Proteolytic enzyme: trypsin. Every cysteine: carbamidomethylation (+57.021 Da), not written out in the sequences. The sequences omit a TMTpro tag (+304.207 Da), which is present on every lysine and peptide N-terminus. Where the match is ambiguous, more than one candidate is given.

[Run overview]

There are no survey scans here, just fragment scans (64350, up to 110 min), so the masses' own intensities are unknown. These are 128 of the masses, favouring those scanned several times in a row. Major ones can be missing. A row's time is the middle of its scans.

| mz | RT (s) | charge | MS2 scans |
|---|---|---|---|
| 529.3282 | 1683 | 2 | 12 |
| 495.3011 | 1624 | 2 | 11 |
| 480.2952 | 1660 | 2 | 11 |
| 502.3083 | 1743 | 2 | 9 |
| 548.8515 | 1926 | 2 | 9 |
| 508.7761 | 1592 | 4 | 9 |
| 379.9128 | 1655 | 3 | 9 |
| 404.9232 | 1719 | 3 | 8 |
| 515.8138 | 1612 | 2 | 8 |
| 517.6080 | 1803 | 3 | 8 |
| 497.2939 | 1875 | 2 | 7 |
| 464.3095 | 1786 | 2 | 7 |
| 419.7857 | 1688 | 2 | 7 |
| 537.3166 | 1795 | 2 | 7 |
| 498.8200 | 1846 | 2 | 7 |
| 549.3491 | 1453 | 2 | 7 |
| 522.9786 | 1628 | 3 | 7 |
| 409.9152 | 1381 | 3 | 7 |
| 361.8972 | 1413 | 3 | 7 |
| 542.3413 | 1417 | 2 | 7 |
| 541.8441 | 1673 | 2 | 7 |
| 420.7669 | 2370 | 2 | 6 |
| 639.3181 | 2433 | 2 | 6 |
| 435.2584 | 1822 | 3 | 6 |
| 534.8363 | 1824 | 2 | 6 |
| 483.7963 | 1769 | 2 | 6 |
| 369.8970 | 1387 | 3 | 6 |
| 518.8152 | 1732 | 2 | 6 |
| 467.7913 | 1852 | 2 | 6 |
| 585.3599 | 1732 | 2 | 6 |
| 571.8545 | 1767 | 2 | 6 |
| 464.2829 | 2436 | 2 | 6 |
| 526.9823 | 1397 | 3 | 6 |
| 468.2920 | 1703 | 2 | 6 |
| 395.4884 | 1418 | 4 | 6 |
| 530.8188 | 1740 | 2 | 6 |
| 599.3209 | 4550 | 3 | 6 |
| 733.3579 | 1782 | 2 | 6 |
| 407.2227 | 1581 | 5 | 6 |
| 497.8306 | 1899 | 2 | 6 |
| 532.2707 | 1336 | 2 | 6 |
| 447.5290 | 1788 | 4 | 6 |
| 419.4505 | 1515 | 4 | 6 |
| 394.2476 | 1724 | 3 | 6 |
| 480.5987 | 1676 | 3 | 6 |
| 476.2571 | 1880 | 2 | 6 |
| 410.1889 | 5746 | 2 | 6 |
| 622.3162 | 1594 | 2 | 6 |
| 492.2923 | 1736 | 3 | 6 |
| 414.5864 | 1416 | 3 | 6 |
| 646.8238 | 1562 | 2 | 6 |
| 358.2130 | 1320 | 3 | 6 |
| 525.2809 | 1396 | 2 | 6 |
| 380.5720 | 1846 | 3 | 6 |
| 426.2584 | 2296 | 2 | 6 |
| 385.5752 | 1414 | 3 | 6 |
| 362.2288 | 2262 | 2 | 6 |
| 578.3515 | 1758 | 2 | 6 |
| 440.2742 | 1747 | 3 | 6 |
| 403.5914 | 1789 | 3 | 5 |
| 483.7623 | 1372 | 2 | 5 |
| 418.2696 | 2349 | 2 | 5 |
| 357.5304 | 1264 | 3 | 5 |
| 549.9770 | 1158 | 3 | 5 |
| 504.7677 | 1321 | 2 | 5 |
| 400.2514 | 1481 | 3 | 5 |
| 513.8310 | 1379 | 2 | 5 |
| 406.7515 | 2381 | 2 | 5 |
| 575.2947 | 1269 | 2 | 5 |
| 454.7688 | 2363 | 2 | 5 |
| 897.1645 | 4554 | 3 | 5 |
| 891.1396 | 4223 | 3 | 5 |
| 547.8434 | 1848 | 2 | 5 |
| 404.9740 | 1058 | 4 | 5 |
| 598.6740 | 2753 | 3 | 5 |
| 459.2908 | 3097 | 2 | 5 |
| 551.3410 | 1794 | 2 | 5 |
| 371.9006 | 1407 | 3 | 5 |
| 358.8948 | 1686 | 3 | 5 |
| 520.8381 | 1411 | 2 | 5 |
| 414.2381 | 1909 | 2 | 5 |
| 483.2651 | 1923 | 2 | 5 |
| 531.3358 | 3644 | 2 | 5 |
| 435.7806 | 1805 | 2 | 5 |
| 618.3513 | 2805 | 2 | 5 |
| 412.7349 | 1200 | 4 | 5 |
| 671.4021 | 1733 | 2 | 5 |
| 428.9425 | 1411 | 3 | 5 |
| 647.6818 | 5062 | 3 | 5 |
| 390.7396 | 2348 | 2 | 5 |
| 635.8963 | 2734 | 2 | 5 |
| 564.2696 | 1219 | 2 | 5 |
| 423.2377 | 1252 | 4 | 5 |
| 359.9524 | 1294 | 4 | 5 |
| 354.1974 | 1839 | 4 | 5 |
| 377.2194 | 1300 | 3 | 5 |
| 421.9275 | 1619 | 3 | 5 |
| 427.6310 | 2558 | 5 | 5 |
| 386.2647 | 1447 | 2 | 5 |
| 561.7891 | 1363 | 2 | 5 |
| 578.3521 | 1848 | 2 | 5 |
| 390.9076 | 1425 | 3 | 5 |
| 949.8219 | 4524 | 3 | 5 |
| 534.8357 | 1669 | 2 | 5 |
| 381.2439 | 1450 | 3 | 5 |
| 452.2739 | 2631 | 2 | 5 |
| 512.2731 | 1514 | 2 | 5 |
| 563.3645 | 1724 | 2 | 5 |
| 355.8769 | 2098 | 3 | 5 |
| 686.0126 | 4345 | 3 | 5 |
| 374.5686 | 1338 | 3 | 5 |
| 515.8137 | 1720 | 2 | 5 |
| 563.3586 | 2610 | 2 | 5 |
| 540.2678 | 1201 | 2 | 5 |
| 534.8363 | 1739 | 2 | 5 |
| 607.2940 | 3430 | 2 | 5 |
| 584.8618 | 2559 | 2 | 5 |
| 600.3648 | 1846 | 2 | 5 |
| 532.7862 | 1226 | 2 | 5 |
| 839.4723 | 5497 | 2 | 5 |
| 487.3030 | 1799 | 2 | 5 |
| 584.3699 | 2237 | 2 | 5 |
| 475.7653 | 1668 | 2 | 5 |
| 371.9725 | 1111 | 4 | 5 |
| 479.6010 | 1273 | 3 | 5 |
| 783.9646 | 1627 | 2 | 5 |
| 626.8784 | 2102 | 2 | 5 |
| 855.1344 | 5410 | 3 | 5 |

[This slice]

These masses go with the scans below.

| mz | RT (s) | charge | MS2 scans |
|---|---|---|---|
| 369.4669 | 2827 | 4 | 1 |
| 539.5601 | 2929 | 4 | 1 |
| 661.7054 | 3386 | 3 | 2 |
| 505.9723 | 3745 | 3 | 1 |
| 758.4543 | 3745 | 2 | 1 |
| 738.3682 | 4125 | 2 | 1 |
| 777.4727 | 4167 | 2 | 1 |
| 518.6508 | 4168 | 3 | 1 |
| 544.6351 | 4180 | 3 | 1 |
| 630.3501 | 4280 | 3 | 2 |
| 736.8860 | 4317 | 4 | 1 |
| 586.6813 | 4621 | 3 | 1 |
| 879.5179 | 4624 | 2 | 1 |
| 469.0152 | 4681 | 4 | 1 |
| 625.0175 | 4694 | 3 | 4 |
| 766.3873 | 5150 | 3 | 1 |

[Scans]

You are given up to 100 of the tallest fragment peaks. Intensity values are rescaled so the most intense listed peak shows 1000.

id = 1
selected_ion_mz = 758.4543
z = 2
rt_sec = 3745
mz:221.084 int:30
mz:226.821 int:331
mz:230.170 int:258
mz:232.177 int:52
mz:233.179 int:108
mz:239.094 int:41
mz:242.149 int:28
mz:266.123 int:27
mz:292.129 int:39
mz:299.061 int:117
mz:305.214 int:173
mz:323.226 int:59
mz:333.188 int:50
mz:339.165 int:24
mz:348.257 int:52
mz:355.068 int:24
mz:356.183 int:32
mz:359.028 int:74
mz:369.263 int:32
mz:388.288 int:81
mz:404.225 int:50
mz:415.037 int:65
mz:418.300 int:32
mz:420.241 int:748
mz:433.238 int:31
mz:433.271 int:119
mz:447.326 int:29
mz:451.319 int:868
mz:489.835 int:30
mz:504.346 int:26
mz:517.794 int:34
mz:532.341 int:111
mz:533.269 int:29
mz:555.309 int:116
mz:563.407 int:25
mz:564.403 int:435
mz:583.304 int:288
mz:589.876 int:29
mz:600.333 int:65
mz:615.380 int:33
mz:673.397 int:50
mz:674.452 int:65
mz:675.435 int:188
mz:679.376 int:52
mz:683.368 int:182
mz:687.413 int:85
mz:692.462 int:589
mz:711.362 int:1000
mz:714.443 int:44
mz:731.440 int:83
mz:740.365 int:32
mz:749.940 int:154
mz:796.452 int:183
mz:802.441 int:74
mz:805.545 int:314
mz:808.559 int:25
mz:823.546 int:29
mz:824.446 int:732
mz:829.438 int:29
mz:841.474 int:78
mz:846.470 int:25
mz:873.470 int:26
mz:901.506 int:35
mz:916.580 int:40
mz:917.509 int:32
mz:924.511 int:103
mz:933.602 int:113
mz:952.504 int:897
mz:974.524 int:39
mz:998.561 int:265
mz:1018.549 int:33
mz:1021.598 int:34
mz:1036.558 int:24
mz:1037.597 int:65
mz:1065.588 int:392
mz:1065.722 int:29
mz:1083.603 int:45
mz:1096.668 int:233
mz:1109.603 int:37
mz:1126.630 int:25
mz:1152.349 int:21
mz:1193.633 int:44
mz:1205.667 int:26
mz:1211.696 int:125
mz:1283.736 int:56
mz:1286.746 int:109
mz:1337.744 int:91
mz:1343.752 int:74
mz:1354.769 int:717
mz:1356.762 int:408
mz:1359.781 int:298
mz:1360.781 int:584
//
Top candidate: DYQIQIK
Confidence: 99%
Interpreted peaks:
| m/z | ion |
|---|---|
| 242.149 | int(QI) |
| 292.129 | int(YQ) |
| 305.214 | tag ion |
| 420.241 | b1 |
| 451.319 | y1 |
| 533.269 | int(YQIQ) |
| 555.309 | a2 |
| 564.403 | y2 |
| 583.304 | b2 |
| 674.452 | y3-H2O |
| 675.435 | y3-NH3 |
| 683.368 | a3 |
| 692.462 | y3 |
| 711.362 | b3 |
| 749.940 | prec-NH3^2+ |
| 796.452 | a4 |
| 805.545 | y4 |
| 824.446 | b4 |
| 916.580 | y5-NH3 |
| 924.511 | a5 |
| 933.602 | y5 |
| 952.504 | b5 |
| 1037.597 | a6 |
| 1065.588 | b6 |
| 1096.668 | y6 |

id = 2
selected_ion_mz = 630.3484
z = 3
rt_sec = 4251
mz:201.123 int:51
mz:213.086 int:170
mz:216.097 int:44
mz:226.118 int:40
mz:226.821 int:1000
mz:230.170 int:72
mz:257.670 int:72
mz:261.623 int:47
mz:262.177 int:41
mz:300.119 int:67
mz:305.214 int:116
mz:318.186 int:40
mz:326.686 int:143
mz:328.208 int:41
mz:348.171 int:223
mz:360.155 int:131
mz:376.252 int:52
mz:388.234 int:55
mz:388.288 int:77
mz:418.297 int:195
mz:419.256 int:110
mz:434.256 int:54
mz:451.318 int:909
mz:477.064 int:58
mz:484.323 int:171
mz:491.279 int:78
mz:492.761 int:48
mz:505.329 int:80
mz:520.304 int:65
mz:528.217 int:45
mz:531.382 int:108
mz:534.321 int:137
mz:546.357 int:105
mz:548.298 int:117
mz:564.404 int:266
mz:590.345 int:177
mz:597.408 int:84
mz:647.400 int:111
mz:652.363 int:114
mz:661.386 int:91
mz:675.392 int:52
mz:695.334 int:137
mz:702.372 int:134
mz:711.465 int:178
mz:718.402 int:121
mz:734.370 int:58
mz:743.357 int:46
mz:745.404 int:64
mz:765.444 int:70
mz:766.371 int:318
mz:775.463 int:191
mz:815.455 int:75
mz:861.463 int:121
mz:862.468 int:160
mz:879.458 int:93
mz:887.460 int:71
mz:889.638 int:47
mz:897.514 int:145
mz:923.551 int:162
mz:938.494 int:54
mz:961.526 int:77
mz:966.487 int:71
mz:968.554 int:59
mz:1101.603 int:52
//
Top candidate: NEM(+15.99)ALSPDFIK
Confidence: 99%
Interpreted peaks:
| m/z | ion |
|---|---|
| 300.119 | int(SPD) |
| 305.214 | tag ion |
| 360.155 | int(PDF) |
| 419.256 | b1 |
| 451.318 | y1 |
| 520.304 | a2 |
| 548.298 | b2 |
| 564.404 | y2 |
| 695.334 | b3 |
| 702.372 | b4-CH4SO |
| 711.465 | y3 |
| 766.371 | b4 |
| 815.455 | b5-CH4SO |
| 879.458 | b5 |
| 923.551 | y5 |
| 938.494 | a6 |
| 966.487 | b6 |

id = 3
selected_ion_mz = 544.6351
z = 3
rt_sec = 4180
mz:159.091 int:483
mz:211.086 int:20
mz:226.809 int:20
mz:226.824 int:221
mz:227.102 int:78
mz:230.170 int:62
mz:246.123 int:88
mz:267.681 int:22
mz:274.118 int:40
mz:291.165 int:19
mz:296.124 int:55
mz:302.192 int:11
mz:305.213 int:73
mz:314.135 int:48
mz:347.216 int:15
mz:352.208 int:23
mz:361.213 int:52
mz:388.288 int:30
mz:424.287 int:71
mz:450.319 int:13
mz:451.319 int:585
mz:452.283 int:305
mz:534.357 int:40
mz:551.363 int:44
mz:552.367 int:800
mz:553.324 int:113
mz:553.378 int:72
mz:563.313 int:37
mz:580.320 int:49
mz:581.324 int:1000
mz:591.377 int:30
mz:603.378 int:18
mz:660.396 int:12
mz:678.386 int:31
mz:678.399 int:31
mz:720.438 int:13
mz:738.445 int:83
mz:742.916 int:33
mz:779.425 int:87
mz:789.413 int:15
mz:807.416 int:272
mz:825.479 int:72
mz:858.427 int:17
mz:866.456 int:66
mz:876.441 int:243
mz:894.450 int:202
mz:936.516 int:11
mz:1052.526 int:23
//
Top candidate: FEPESWTK
Confidence: 99%
Interpreted peaks:
| m/z | ion |
|---|---|
| 159.091 | Imm-W |
| 227.102 | int(EP) |
| 246.123 | int(SW-CO) |
| 267.681 | y2-H2O^2+ |
| 274.118 | int(SW) |
| 296.124 | int(PES-H2O) |
| 305.213 | tag ion |
| 314.135 | int(PES) |
| 361.213 | y3-NH3^2+ |
| 424.287 | a1 |
| 451.319 | y1 |
| 452.283 | b1 |
| 534.357 | y2-H2O |
| 552.367 | y2 |
| 553.324 | a2 |
| 563.313 | b2-H2O |
| 581.324 | b2 |
| 720.438 | y3-H2O |
| 738.445 | y3 |
| 779.425 | a4 |
| 789.413 | b4-H2O |
| 807.416 | b4 |
| 825.479 | y4 |
| 866.456 | a5 |
| 876.441 | b5-H2O |
| 894.450 | b5 |
| 936.516 | y5-H2O |

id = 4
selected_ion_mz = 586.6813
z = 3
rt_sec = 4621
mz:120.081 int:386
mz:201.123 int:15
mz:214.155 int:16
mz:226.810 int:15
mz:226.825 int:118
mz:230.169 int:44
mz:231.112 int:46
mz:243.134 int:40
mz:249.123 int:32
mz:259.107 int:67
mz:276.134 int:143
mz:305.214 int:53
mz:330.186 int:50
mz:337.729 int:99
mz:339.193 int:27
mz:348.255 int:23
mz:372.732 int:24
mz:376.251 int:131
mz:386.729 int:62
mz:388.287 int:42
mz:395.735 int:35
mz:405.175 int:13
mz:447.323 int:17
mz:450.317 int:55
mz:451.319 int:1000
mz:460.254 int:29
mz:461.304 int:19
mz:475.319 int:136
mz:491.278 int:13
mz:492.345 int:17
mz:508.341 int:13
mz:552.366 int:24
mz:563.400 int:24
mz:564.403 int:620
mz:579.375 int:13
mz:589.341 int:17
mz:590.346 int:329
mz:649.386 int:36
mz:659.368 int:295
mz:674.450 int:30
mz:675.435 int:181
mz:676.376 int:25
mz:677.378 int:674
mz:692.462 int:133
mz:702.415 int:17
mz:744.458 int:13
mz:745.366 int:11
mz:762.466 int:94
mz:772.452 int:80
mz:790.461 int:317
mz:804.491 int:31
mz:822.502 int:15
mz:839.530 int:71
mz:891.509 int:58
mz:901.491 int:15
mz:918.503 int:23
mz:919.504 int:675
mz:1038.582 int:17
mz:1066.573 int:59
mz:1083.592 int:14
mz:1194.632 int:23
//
Top candidate: AVDSLEFQIK
Confidence: 99%
Interpreted peaks:
| m/z | ion |
|---|---|
| 120.081 | Imm-F |
| 201.123 | int(SL) |
| 243.134 | int(LE) |
| 276.134 | int(FQ) |
| 305.214 | tag ion |
| 348.255 | a1 |
| 376.251 | b1 |
| 405.175 | int(EFQ) |
| 447.323 | a2 |
| 451.319 | y1 |
| 475.319 | b2 |
| 564.403 | y2 |
| 590.346 | b3 |
| 649.386 | a4 |
| 659.368 | b4-H2O |
| 674.450 | y3-H2O |
| 675.435 | y3-NH3 |
| 677.378 | b4 |
| 692.462 | y3 |
| 762.466 | a5 |
| 772.452 | b5-H2O |
| 790.461 | b5 |
| 822.502 | y4-NH3 |
| 839.530 | y4 |
| 891.509 | a6 |
| 901.491 | b6-H2O |
| 919.504 | b6 |
| 1038.582 | a7 |
| 1066.573 | b7 |
| 1194.632 | b8 |

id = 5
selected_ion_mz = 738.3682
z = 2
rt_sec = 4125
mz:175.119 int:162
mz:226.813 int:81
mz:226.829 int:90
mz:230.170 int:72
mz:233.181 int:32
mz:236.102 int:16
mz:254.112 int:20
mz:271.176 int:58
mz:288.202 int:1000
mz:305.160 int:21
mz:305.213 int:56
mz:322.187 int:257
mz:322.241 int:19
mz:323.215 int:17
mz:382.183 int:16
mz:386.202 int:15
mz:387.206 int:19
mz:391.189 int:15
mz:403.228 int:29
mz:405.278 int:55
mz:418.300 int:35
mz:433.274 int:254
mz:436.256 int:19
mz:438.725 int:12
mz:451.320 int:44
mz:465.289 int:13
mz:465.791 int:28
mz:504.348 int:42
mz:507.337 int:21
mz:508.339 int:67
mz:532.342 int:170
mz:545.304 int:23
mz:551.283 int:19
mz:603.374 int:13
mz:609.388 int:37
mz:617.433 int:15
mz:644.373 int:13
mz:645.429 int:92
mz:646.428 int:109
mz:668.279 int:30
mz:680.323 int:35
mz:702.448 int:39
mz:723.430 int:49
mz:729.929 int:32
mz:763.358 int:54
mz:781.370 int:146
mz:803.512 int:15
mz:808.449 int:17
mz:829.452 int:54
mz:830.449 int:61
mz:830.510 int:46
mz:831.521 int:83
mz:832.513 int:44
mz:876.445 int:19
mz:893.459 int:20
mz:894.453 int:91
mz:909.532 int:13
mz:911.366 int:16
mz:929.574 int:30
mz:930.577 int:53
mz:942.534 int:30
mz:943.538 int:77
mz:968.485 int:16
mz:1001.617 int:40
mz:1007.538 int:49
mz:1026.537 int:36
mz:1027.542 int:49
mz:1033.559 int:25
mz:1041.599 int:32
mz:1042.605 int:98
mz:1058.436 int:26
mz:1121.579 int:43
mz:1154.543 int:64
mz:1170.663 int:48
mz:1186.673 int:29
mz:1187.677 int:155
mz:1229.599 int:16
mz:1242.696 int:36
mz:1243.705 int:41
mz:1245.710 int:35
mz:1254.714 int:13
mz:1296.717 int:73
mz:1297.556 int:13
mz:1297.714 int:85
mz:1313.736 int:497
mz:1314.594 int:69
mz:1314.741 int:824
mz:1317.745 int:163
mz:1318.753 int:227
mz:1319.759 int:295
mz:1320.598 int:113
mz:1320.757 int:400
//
Top candidate: LFNECADFR
Confidence: 90%
Interpreted peaks:
| m/z | ion |
|---|---|
| 175.119 | y1 |
| 305.160 | y2-NH3 |
| 305.213 | tag ion |
| 322.187 | y2 |
| 418.300 | b1 |
| 668.279 | y5 |
| 808.449 | b4 |
| 911.366 | y7 |
| 968.485 | b5 |
| 1058.436 | y8 |
| 1154.543 | b7 |
Apparently also in the isolation window: QVIGQVAADLR/2 at m/z 737.44, with y2 288.202, y3 403.228, b2 532.342, y5 545.304, y6 644.373, b3 645.429, b4 702.448, y8 829.452, b6 929.574, y9 942.534, y10 1041.599, b9 1186.673

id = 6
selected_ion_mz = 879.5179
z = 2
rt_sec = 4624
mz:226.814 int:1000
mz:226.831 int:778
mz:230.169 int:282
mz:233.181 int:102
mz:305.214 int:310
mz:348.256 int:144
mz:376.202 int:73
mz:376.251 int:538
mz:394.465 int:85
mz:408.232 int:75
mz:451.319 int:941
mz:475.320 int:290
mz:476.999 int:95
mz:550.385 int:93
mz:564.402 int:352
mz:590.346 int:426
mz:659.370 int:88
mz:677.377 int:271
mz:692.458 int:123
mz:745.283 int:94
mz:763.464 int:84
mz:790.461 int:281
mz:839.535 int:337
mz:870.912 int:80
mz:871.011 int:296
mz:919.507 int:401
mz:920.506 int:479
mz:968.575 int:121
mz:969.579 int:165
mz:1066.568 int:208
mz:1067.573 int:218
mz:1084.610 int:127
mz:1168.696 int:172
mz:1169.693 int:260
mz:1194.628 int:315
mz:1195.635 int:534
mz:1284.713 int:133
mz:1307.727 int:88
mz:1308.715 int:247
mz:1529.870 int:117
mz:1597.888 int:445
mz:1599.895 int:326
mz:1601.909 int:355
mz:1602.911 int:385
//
Same neutral mass as scan 4, in a different charge state and at about the same time. Recurring here: that scan's b5, b6, b7, b8, y1, y2, y3 and y4.
Top candidate: AVDSLEFQIK
Confidence: 99%
Interpreted peaks:
| m/z | ion |
|---|---|
| 305.214 | tag ion |
| 348.256 | a1 |
| 376.251 | b1 |
| 451.319 | y1 |
| 475.320 | b2 |
| 564.402 | y2 |
| 590.346 | b3 |
| 659.370 | b4-H2O |
| 677.377 | b4 |
| 692.458 | y3 |
| 790.461 | b5 |
| 839.535 | y4 |
| 871.011 | prec-NH3^2+ |
| 919.507 | b6 |
| 968.575 | y5 |
| 1066.568 | b7 |
| 1067.573 | b7 isotope |
| 1168.696 | y7 |
| 1194.628 | b8 |
| 1307.727 | b9 |

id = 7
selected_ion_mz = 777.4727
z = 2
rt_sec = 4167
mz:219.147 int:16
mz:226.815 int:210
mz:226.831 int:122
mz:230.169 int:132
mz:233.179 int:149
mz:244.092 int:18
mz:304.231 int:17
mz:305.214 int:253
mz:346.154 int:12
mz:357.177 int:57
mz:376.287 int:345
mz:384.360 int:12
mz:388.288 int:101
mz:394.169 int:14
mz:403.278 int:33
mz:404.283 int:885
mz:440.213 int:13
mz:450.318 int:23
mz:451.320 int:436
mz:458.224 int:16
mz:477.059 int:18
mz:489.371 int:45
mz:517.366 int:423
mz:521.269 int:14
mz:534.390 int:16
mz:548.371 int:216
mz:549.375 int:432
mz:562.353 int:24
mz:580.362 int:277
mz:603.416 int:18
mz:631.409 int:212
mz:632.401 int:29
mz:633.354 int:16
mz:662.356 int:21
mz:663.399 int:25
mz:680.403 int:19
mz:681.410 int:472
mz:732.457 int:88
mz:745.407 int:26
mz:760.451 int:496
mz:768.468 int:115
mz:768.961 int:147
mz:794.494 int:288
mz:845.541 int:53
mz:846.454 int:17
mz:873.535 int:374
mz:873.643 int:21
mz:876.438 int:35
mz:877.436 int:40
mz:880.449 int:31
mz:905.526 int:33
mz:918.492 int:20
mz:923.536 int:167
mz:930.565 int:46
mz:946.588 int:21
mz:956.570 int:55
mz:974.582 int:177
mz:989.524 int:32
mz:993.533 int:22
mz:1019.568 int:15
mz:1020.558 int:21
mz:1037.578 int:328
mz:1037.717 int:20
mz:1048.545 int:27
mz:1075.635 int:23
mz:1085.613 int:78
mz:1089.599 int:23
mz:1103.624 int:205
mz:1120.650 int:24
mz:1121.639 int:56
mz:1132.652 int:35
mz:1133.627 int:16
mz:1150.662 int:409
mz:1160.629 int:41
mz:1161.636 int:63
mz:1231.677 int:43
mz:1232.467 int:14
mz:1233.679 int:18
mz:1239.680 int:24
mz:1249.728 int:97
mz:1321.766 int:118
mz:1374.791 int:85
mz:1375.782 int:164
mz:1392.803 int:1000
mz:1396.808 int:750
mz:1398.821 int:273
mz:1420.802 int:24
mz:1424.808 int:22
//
Top candidate: VINELTEK
Confidence: 99%
Interpreted peaks:
| m/z | ion |
|---|---|
| 244.092 | int(NE) |
| 305.214 | tag ion |
| 357.177 | int(INE) |
| 376.287 | a1 |
| 404.283 | b1 |
| 451.320 | y1 |
| 458.224 | int(NELT) |
| 489.371 | a2 |
| 517.366 | b2 |
| 562.353 | y2-H2O |
| 580.362 | y2 |
| 603.416 | a3 |
| 631.409 | b3 |
| 663.399 | y3-H2O |
| 681.410 | y3 |
| 732.457 | a4 |
| 760.451 | b4 |
| 768.468 | prec-H2O^2+ |
| 768.961 | prec-NH3^2+ |
| 794.494 | y4 |
| 845.541 | a5 |
| 873.535 | b5 |
| 905.526 | y5-H2O |
| 923.536 | y5 |
| 946.588 | a6 |
| 956.570 | b6-H2O |
| 974.582 | b6 |
| 1019.568 | y6-H2O |
| 1020.558 | y6-NH3 |
| 1037.578 | y6 |
| 1075.635 | a7 |
| 1085.613 | b7-H2O |
| 1103.624 | b7 |
| 1132.652 | y7-H2O |
| 1133.627 | y7-NH3 |
| 1150.662 | y7 |

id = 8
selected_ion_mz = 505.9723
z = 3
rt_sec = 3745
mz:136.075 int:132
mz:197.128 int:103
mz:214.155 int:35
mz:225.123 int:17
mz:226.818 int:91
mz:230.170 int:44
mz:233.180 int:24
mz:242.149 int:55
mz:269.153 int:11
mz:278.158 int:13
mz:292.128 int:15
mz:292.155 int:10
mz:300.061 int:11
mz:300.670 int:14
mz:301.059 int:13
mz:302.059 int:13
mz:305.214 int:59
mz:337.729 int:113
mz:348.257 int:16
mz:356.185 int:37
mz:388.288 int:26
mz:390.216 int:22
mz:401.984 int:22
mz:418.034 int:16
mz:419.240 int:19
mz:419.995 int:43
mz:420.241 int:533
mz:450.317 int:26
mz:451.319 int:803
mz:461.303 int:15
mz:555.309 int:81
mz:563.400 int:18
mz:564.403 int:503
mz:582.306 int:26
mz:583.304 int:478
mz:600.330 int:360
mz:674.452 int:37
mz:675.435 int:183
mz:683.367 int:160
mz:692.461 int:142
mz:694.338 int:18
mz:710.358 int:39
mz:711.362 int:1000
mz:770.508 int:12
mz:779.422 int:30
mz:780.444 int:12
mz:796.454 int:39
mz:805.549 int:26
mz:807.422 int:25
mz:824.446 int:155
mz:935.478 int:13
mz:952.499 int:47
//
Same neutral mass as scan 1, at another charge and at about the same time. Shared peaks include that scan's b2, b3, b4, b5, y1, y2, y3 and y4.
Top candidate: DYQIQIK
Confidence: 99%
Interpreted peaks:
| m/z | ion |
|---|---|
| 136.075 | Imm-Y |
| 214.155 | int(QI-CO) |
| 242.149 | int(QI) |
| 292.128 | int(YQ) |
| 305.214 | tag ion |
| 420.241 | b1 |
| 451.319 | y1 |
| 555.309 | a2 |
| 564.403 | y2 |
| 583.304 | b2 |
| 674.452 | y3-H2O |
| 675.435 | y3-NH3 |
| 683.367 | a3 |
| 692.461 | y3 |
| 694.338 | b3-NH3 |
| 711.362 | b3 |
| 796.454 | a4 |
| 805.549 | y4 |
| 807.422 | b4-NH3 |
| 824.446 | b4 |
| 935.478 | b5-NH3 |
| 952.499 | b5 |

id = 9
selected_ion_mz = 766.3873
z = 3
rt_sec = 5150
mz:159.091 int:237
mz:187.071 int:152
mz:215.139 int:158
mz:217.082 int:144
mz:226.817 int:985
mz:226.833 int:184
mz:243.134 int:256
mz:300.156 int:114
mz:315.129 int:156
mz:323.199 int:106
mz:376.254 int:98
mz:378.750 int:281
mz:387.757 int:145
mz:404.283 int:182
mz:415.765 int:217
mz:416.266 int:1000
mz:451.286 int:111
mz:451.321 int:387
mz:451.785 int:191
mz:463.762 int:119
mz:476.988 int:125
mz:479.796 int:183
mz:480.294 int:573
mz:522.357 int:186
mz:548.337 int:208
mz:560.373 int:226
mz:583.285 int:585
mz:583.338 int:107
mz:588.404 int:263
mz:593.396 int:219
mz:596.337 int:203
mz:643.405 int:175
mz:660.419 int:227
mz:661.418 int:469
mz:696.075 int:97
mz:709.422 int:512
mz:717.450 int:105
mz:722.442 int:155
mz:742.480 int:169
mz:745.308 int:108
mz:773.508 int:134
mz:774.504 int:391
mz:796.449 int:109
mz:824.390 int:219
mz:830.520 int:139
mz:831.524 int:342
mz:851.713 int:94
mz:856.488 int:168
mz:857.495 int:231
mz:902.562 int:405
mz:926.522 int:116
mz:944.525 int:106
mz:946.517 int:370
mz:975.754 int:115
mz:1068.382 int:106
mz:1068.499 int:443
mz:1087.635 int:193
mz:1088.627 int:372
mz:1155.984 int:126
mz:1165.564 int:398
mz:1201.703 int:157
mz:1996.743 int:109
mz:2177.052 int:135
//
Top candidate: VLAEDNWPPFSYVENGR
Confidence: 90%
Interpreted peaks:
| m/z | ion |
|---|---|
| 159.091 | Imm-W |
| 404.283 | b1 |
| 583.285 | y10^2+ |
| 588.404 | b3 |
| 717.450 | b4 |
| 824.390 | y7 |
| 946.517 | b6 |
| 1165.564 | y10 |
Apparently also in the isolation window: LAATIGAGELEIA/2 at m/z 766.95, with b3 560.373, b4 661.418, b5 774.504, b6 831.524, b7 902.562, b9 1088.627

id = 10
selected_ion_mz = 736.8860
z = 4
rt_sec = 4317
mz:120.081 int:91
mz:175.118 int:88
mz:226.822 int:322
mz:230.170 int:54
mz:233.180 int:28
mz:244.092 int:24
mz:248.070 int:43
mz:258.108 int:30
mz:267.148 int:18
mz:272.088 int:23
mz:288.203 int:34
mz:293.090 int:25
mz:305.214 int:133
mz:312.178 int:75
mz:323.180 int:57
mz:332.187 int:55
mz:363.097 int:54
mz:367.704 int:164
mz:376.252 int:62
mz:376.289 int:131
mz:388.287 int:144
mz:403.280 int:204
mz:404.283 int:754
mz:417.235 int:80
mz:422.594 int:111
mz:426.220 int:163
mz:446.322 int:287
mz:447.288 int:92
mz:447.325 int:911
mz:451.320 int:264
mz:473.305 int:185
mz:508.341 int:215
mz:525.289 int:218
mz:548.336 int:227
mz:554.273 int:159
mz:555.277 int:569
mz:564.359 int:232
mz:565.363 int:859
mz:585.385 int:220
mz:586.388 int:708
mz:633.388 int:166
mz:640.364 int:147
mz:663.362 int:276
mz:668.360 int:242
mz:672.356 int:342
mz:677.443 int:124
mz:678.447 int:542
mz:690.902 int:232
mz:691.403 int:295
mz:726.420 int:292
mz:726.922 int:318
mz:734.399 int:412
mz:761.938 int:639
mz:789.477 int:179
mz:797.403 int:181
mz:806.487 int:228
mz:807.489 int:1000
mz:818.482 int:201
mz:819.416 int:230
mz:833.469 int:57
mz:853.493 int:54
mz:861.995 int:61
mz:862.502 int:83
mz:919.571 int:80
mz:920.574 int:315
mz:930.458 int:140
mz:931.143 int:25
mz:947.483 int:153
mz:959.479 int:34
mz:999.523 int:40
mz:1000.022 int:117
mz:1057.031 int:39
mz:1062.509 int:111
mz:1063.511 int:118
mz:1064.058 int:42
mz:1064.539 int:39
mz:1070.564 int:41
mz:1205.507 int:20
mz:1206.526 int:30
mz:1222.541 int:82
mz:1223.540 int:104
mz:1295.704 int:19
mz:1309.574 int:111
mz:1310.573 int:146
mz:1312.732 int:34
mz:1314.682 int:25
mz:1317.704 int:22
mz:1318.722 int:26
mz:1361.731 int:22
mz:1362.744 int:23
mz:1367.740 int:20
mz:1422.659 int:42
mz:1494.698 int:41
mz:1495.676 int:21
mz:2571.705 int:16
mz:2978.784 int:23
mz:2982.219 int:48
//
Top candidate: AASEAVKDAALSCDQFFVNHR
Confidence: 99%
Interpreted peaks:
| m/z | ion |
|---|---|
| 120.081 | Imm-F |
| 175.118 | y1 |
| 258.108 | int(DAA) |
| 305.214 | tag ion |
| 312.178 | y2 |
| 363.097 | int(SCD) |
| 376.252 | b1 |
| 426.220 | y3 |
| 447.288 | b2 |
| 525.289 | y4 |
| 633.388 | b7^2+ |
| 663.362 | b4 |
| 672.356 | y5 |
| 690.902 | b8^2+ |
| 691.403 | b8^2+ isotope |
| 726.420 | b9^2+ |
| 726.922 | b9^2+ isotope |
| 734.399 | b5 |
| 761.938 | b10^2+ |
| 818.482 | b11^2+ |
| 833.469 | b6 |
| 861.995 | b12^2+ |
| 862.502 | b12^2+ isotope |
| 930.458 | y7-NH3 |
| 947.483 | y7 |
| 999.523 | b14^2+ |
| 1062.509 | y8 |
| 1063.511 | y8 isotope |
| 1205.507 | y9-NH3 |
| 1222.541 | y9 |
| 1223.540 | y9 isotope |
| 1309.574 | y10 |
| 1310.573 | y10 isotope |
| 1422.659 | y11 |

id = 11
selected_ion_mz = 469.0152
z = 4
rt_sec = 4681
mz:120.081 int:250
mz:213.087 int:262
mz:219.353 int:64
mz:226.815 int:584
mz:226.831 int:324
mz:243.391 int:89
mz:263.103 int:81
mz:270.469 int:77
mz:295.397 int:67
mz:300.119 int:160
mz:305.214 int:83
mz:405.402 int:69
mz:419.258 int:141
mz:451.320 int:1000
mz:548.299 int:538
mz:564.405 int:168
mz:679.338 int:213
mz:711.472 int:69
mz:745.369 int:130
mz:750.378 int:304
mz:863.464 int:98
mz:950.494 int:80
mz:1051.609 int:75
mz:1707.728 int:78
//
Relative to scan 2, this peptide measures about 15.99 Da lighter. Shared peaks include scan 2's b1, b2, y1, y2 and y3. Moved by the same mass: that scan's b3 to 679.338, b4 to 750.378, b5 to 863.464, b6 to 950.494.
Top candidate: NEMALSPDFIK
Confidence: 99%
Interpreted peaks:
| m/z | ion |
|---|---|
| 120.081 | Imm-F |
| 213.087 | int(PD) |
| 263.103 | int(DF) |
| 300.119 | int(SPD) |
| 305.214 | tag ion |
| 419.258 | b1 |
| 451.320 | y1 |
| 548.299 | b2 |
| 564.405 | y2 |
| 679.338 | b3 |
| 711.472 | y3 |
| 750.378 | b4 |
| 863.464 | b5 |
| 950.494 | b6 |

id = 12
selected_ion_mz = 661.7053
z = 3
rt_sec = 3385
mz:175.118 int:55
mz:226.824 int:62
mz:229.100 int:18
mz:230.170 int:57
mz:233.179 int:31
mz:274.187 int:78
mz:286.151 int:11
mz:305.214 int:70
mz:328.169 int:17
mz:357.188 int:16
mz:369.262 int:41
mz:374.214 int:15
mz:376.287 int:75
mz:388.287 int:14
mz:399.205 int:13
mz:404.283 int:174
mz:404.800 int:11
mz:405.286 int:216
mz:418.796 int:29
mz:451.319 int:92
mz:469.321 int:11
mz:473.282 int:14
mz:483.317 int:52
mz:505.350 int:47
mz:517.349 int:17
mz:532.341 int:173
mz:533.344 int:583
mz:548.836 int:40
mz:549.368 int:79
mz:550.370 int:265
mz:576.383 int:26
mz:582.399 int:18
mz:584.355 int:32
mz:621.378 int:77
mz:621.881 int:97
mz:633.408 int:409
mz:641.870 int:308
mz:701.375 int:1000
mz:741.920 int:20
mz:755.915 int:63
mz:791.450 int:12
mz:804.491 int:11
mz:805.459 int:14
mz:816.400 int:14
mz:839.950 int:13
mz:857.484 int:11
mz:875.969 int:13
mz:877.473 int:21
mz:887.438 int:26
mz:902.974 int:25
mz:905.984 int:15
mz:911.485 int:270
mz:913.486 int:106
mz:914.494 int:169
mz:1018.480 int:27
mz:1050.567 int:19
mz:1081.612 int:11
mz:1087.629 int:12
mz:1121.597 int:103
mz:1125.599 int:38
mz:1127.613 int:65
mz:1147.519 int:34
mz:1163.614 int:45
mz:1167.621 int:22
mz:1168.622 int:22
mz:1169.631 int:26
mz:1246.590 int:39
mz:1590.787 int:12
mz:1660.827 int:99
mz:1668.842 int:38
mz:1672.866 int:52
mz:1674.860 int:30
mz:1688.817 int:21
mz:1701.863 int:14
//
Top candidate: KVEMADPMVAQR
Confidence: 99%
Interpreted peaks:
| m/z | ion |
|---|---|
| 175.118 | y1 |
| 286.151 | y2-NH3 |
| 305.214 | tag ion |
| 328.169 | int(PMV) |
| 357.188 | y3-NH3 |
| 369.262 | b1^2+ |
| 374.214 | y3 |
| 399.205 | int(PMVA) |
| 418.796 | b2^2+ |
| 473.282 | y4 |
| 483.317 | b3^2+ |
| 548.836 | b4^2+ |
| 584.355 | b5^2+ |
| 641.870 | b6^2+ |
| 701.375 | y6 |
| 755.915 | b8^2+ |
| 816.400 | y7 |
| 887.438 | y8 |
| 1018.480 | y9 |
| 1147.519 | y10 |
| 1246.590 | y11 |

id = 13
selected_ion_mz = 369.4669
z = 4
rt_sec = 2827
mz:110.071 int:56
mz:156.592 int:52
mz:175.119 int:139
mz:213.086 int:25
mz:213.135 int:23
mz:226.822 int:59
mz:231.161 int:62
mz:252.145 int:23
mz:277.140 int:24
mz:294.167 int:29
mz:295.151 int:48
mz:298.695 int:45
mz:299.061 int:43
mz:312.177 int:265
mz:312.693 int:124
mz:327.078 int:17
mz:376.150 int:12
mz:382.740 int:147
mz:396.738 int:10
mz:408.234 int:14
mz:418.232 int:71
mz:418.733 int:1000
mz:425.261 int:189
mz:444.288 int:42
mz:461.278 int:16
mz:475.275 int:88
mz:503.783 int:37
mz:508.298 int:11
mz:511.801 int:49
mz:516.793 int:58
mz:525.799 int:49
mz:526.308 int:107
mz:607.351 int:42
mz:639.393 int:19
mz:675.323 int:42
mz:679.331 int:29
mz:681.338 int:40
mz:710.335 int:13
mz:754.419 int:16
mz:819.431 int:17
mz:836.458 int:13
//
Top candidate: RYPDLTLHR
Confidence: 99%
Interpreted peaks:
| m/z | ion |
|---|---|
| 110.071 | Imm-H |
| 156.592 | y2^2+ |
| 175.119 | y1 |
| 213.086 | int(PD) |
| 213.135 | y3^2+ |
| 231.161 | b1^2+ |
| 252.145 | y6^3+ |
| 294.167 | y2-H2O |
| 295.151 | y2-NH3 |
| 312.177 | y2 |
| 312.693 | b2^2+ |
| 376.150 | int(YPD) |
| 408.234 | y3-NH3 |
| 418.733 | b4^2+ |
| 425.261 | y3 |
| 475.275 | b5^2+ |
| 508.298 | y4-H2O |
| 516.793 | b6-H2O^2+ |
| 525.799 | b6^2+ |
| 526.308 | y4 |
| 607.351 | b2-NH3 |
| 639.393 | y5 |
| 754.419 | y6 |
| 819.431 | b4-NH3 |
| 836.458 | b4 |

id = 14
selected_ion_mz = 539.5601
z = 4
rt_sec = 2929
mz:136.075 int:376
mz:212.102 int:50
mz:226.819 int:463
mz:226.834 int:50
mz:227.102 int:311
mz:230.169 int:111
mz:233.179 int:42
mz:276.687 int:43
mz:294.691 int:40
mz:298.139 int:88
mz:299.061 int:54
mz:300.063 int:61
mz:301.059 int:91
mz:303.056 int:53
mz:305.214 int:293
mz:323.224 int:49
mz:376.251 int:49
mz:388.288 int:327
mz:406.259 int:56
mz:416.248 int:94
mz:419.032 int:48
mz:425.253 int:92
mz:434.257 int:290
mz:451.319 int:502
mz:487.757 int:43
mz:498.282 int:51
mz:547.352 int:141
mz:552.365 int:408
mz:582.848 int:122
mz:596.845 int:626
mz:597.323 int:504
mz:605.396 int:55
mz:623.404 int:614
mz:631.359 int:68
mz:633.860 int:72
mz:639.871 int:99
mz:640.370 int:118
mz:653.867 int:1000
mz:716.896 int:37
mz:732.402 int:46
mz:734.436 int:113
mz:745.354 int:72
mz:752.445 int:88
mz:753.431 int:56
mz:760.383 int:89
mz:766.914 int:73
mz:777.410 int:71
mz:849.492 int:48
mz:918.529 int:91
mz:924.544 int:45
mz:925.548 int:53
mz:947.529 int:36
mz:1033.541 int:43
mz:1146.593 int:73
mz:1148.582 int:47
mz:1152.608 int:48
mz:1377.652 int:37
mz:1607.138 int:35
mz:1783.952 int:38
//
Top candidate: EYYKNPEATK
Confidence: 99%
Interpreted peaks:
| m/z | ion |
|---|---|
| 136.075 | Imm-Y |
| 212.102 | int(NP) |
| 227.102 | int(PE) |
| 276.687 | y2^2+ |
| 298.139 | int(PEA) |
| 305.214 | tag ion |
| 406.259 | a1 |
| 416.248 | y5-H2O^2+ |
| 425.253 | y5^2+ |
| 434.257 | b1 |
| 451.319 | y1 |
| 547.352 | int(KN) |
| 552.365 | y2 |
| 596.845 | b4^2+ |
| 597.323 | b2 |
| 605.396 | y3-H2O |
| 623.404 | y3 |
| 653.867 | b5^2+ |
| 734.436 | y4-H2O |
| 752.445 | y4 |
| 760.383 | b3 |
| 766.914 | b7^2+ |
| 849.492 | y5 |

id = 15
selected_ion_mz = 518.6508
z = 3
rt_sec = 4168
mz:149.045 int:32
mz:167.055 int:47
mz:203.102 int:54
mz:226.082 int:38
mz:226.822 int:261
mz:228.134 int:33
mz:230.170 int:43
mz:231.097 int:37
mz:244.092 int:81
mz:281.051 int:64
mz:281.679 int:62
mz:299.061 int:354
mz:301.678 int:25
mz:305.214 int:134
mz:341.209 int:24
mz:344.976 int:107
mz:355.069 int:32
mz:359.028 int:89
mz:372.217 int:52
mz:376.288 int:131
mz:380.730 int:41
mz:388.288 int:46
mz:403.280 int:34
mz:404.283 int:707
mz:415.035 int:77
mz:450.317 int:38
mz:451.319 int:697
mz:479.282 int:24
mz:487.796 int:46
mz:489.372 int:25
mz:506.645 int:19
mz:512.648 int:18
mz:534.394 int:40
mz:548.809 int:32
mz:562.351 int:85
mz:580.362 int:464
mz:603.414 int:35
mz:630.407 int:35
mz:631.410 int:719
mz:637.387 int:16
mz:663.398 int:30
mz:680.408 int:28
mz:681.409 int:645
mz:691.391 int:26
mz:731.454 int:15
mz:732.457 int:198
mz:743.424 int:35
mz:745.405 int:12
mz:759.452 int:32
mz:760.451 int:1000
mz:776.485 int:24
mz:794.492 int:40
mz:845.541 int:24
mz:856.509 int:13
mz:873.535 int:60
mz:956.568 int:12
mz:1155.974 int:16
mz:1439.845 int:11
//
Same neutral mass as scan 7, in a different charge state and at about the same time. Recurring here: scan 7's b1, b3, b4, b5, y1, y2, y3 and y4.
Top candidate: VINELTEK
Confidence: 99%
Interpreted peaks:
| m/z | ion |
|---|---|
| 203.102 | int(TE-CO) |
| 226.082 | int(NE-H2O) |
| 228.134 | int(IN) |
| 231.097 | int(TE) |
| 244.092 | int(NE) |
| 281.679 | y2-H2O^2+ |
| 305.214 | tag ion |
| 341.209 | y3^2+ |
| 376.288 | a1 |
| 404.283 | b1 |
| 451.319 | y1 |
| 489.372 | a2 |
| 512.648 | prec-H2O^3+ |
| 562.351 | y2-H2O |
| 580.362 | y2 |
| 603.414 | a3 |
| 631.410 | b3 |
| 663.398 | y3-H2O |
| 681.409 | y3 |
| 732.457 | a4 |
| 743.424 | b4-NH3 |
| 760.451 | b4 |
| 776.485 | y4-H2O |
| 794.492 | y4 |
| 845.541 | a5 |
| 856.509 | b5-NH3 |
| 873.535 | b5 |
| 956.568 | b6-H2O |

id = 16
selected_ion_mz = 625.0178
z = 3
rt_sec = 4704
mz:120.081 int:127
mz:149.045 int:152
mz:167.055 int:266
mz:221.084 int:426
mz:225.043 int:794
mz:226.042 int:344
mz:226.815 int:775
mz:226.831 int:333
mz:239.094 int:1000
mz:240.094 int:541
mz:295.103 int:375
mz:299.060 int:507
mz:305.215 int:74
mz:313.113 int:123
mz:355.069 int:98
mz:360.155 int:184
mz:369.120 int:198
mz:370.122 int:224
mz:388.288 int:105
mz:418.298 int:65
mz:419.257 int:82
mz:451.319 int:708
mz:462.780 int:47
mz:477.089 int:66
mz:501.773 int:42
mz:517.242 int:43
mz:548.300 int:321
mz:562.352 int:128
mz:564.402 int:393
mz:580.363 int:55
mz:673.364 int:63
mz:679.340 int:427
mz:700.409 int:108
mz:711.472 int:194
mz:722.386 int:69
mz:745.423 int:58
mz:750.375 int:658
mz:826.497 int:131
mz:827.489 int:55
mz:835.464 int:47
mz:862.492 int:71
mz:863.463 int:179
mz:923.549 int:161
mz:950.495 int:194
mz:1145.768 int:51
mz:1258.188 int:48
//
The same neutral mass as scan 11, in a different charge state and at about the same time. The peaks in common include scan 11's b2, b3, b4, b5, b6, y1, y2 and y3.
Top candidate: NEMALSPDFIK
Confidence: 99%
Interpreted peaks:
| m/z | ion |
|---|---|
| 120.081 | Imm-F |
| 305.215 | tag ion |
| 360.155 | int(PDF) |
| 419.257 | b1 |
| 451.319 | y1 |
| 548.300 | b2 |
| 564.402 | y2 |
| 679.340 | b3 |
| 711.472 | y3 |
| 722.386 | a4 |
| 750.375 | b4 |
| 826.497 | y4 |
| 835.464 | a5 |
| 863.463 | b5 |
| 923.549 | y5 |
| 950.495 | b6 |

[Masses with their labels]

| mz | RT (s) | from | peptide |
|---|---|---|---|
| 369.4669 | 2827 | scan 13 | RYPDLTLHR |
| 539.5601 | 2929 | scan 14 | EYYKNPEATK |
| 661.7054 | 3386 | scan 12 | KVEMADPMVAQR |
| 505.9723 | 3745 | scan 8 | DYQIQIK |
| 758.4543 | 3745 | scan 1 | DYQIQIK |
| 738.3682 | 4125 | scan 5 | LFNECADFR |
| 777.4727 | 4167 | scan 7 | VINELTEK |
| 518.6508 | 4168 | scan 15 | VINELTEK |
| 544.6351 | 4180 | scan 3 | FEPESWTK |
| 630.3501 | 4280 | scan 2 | NEM(+15.99)ALSPDFIK |
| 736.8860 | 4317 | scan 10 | AASEAVKDAALSCDQFFVNHR |
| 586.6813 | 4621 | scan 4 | AVDSLEFQIK |
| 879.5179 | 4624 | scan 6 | AVDSLEFQIK |
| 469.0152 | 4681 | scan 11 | NEMALSPDFIK |
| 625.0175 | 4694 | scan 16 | NEMALSPDFIK |
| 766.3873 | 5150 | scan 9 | VLAEDNWPPFSYVENGR |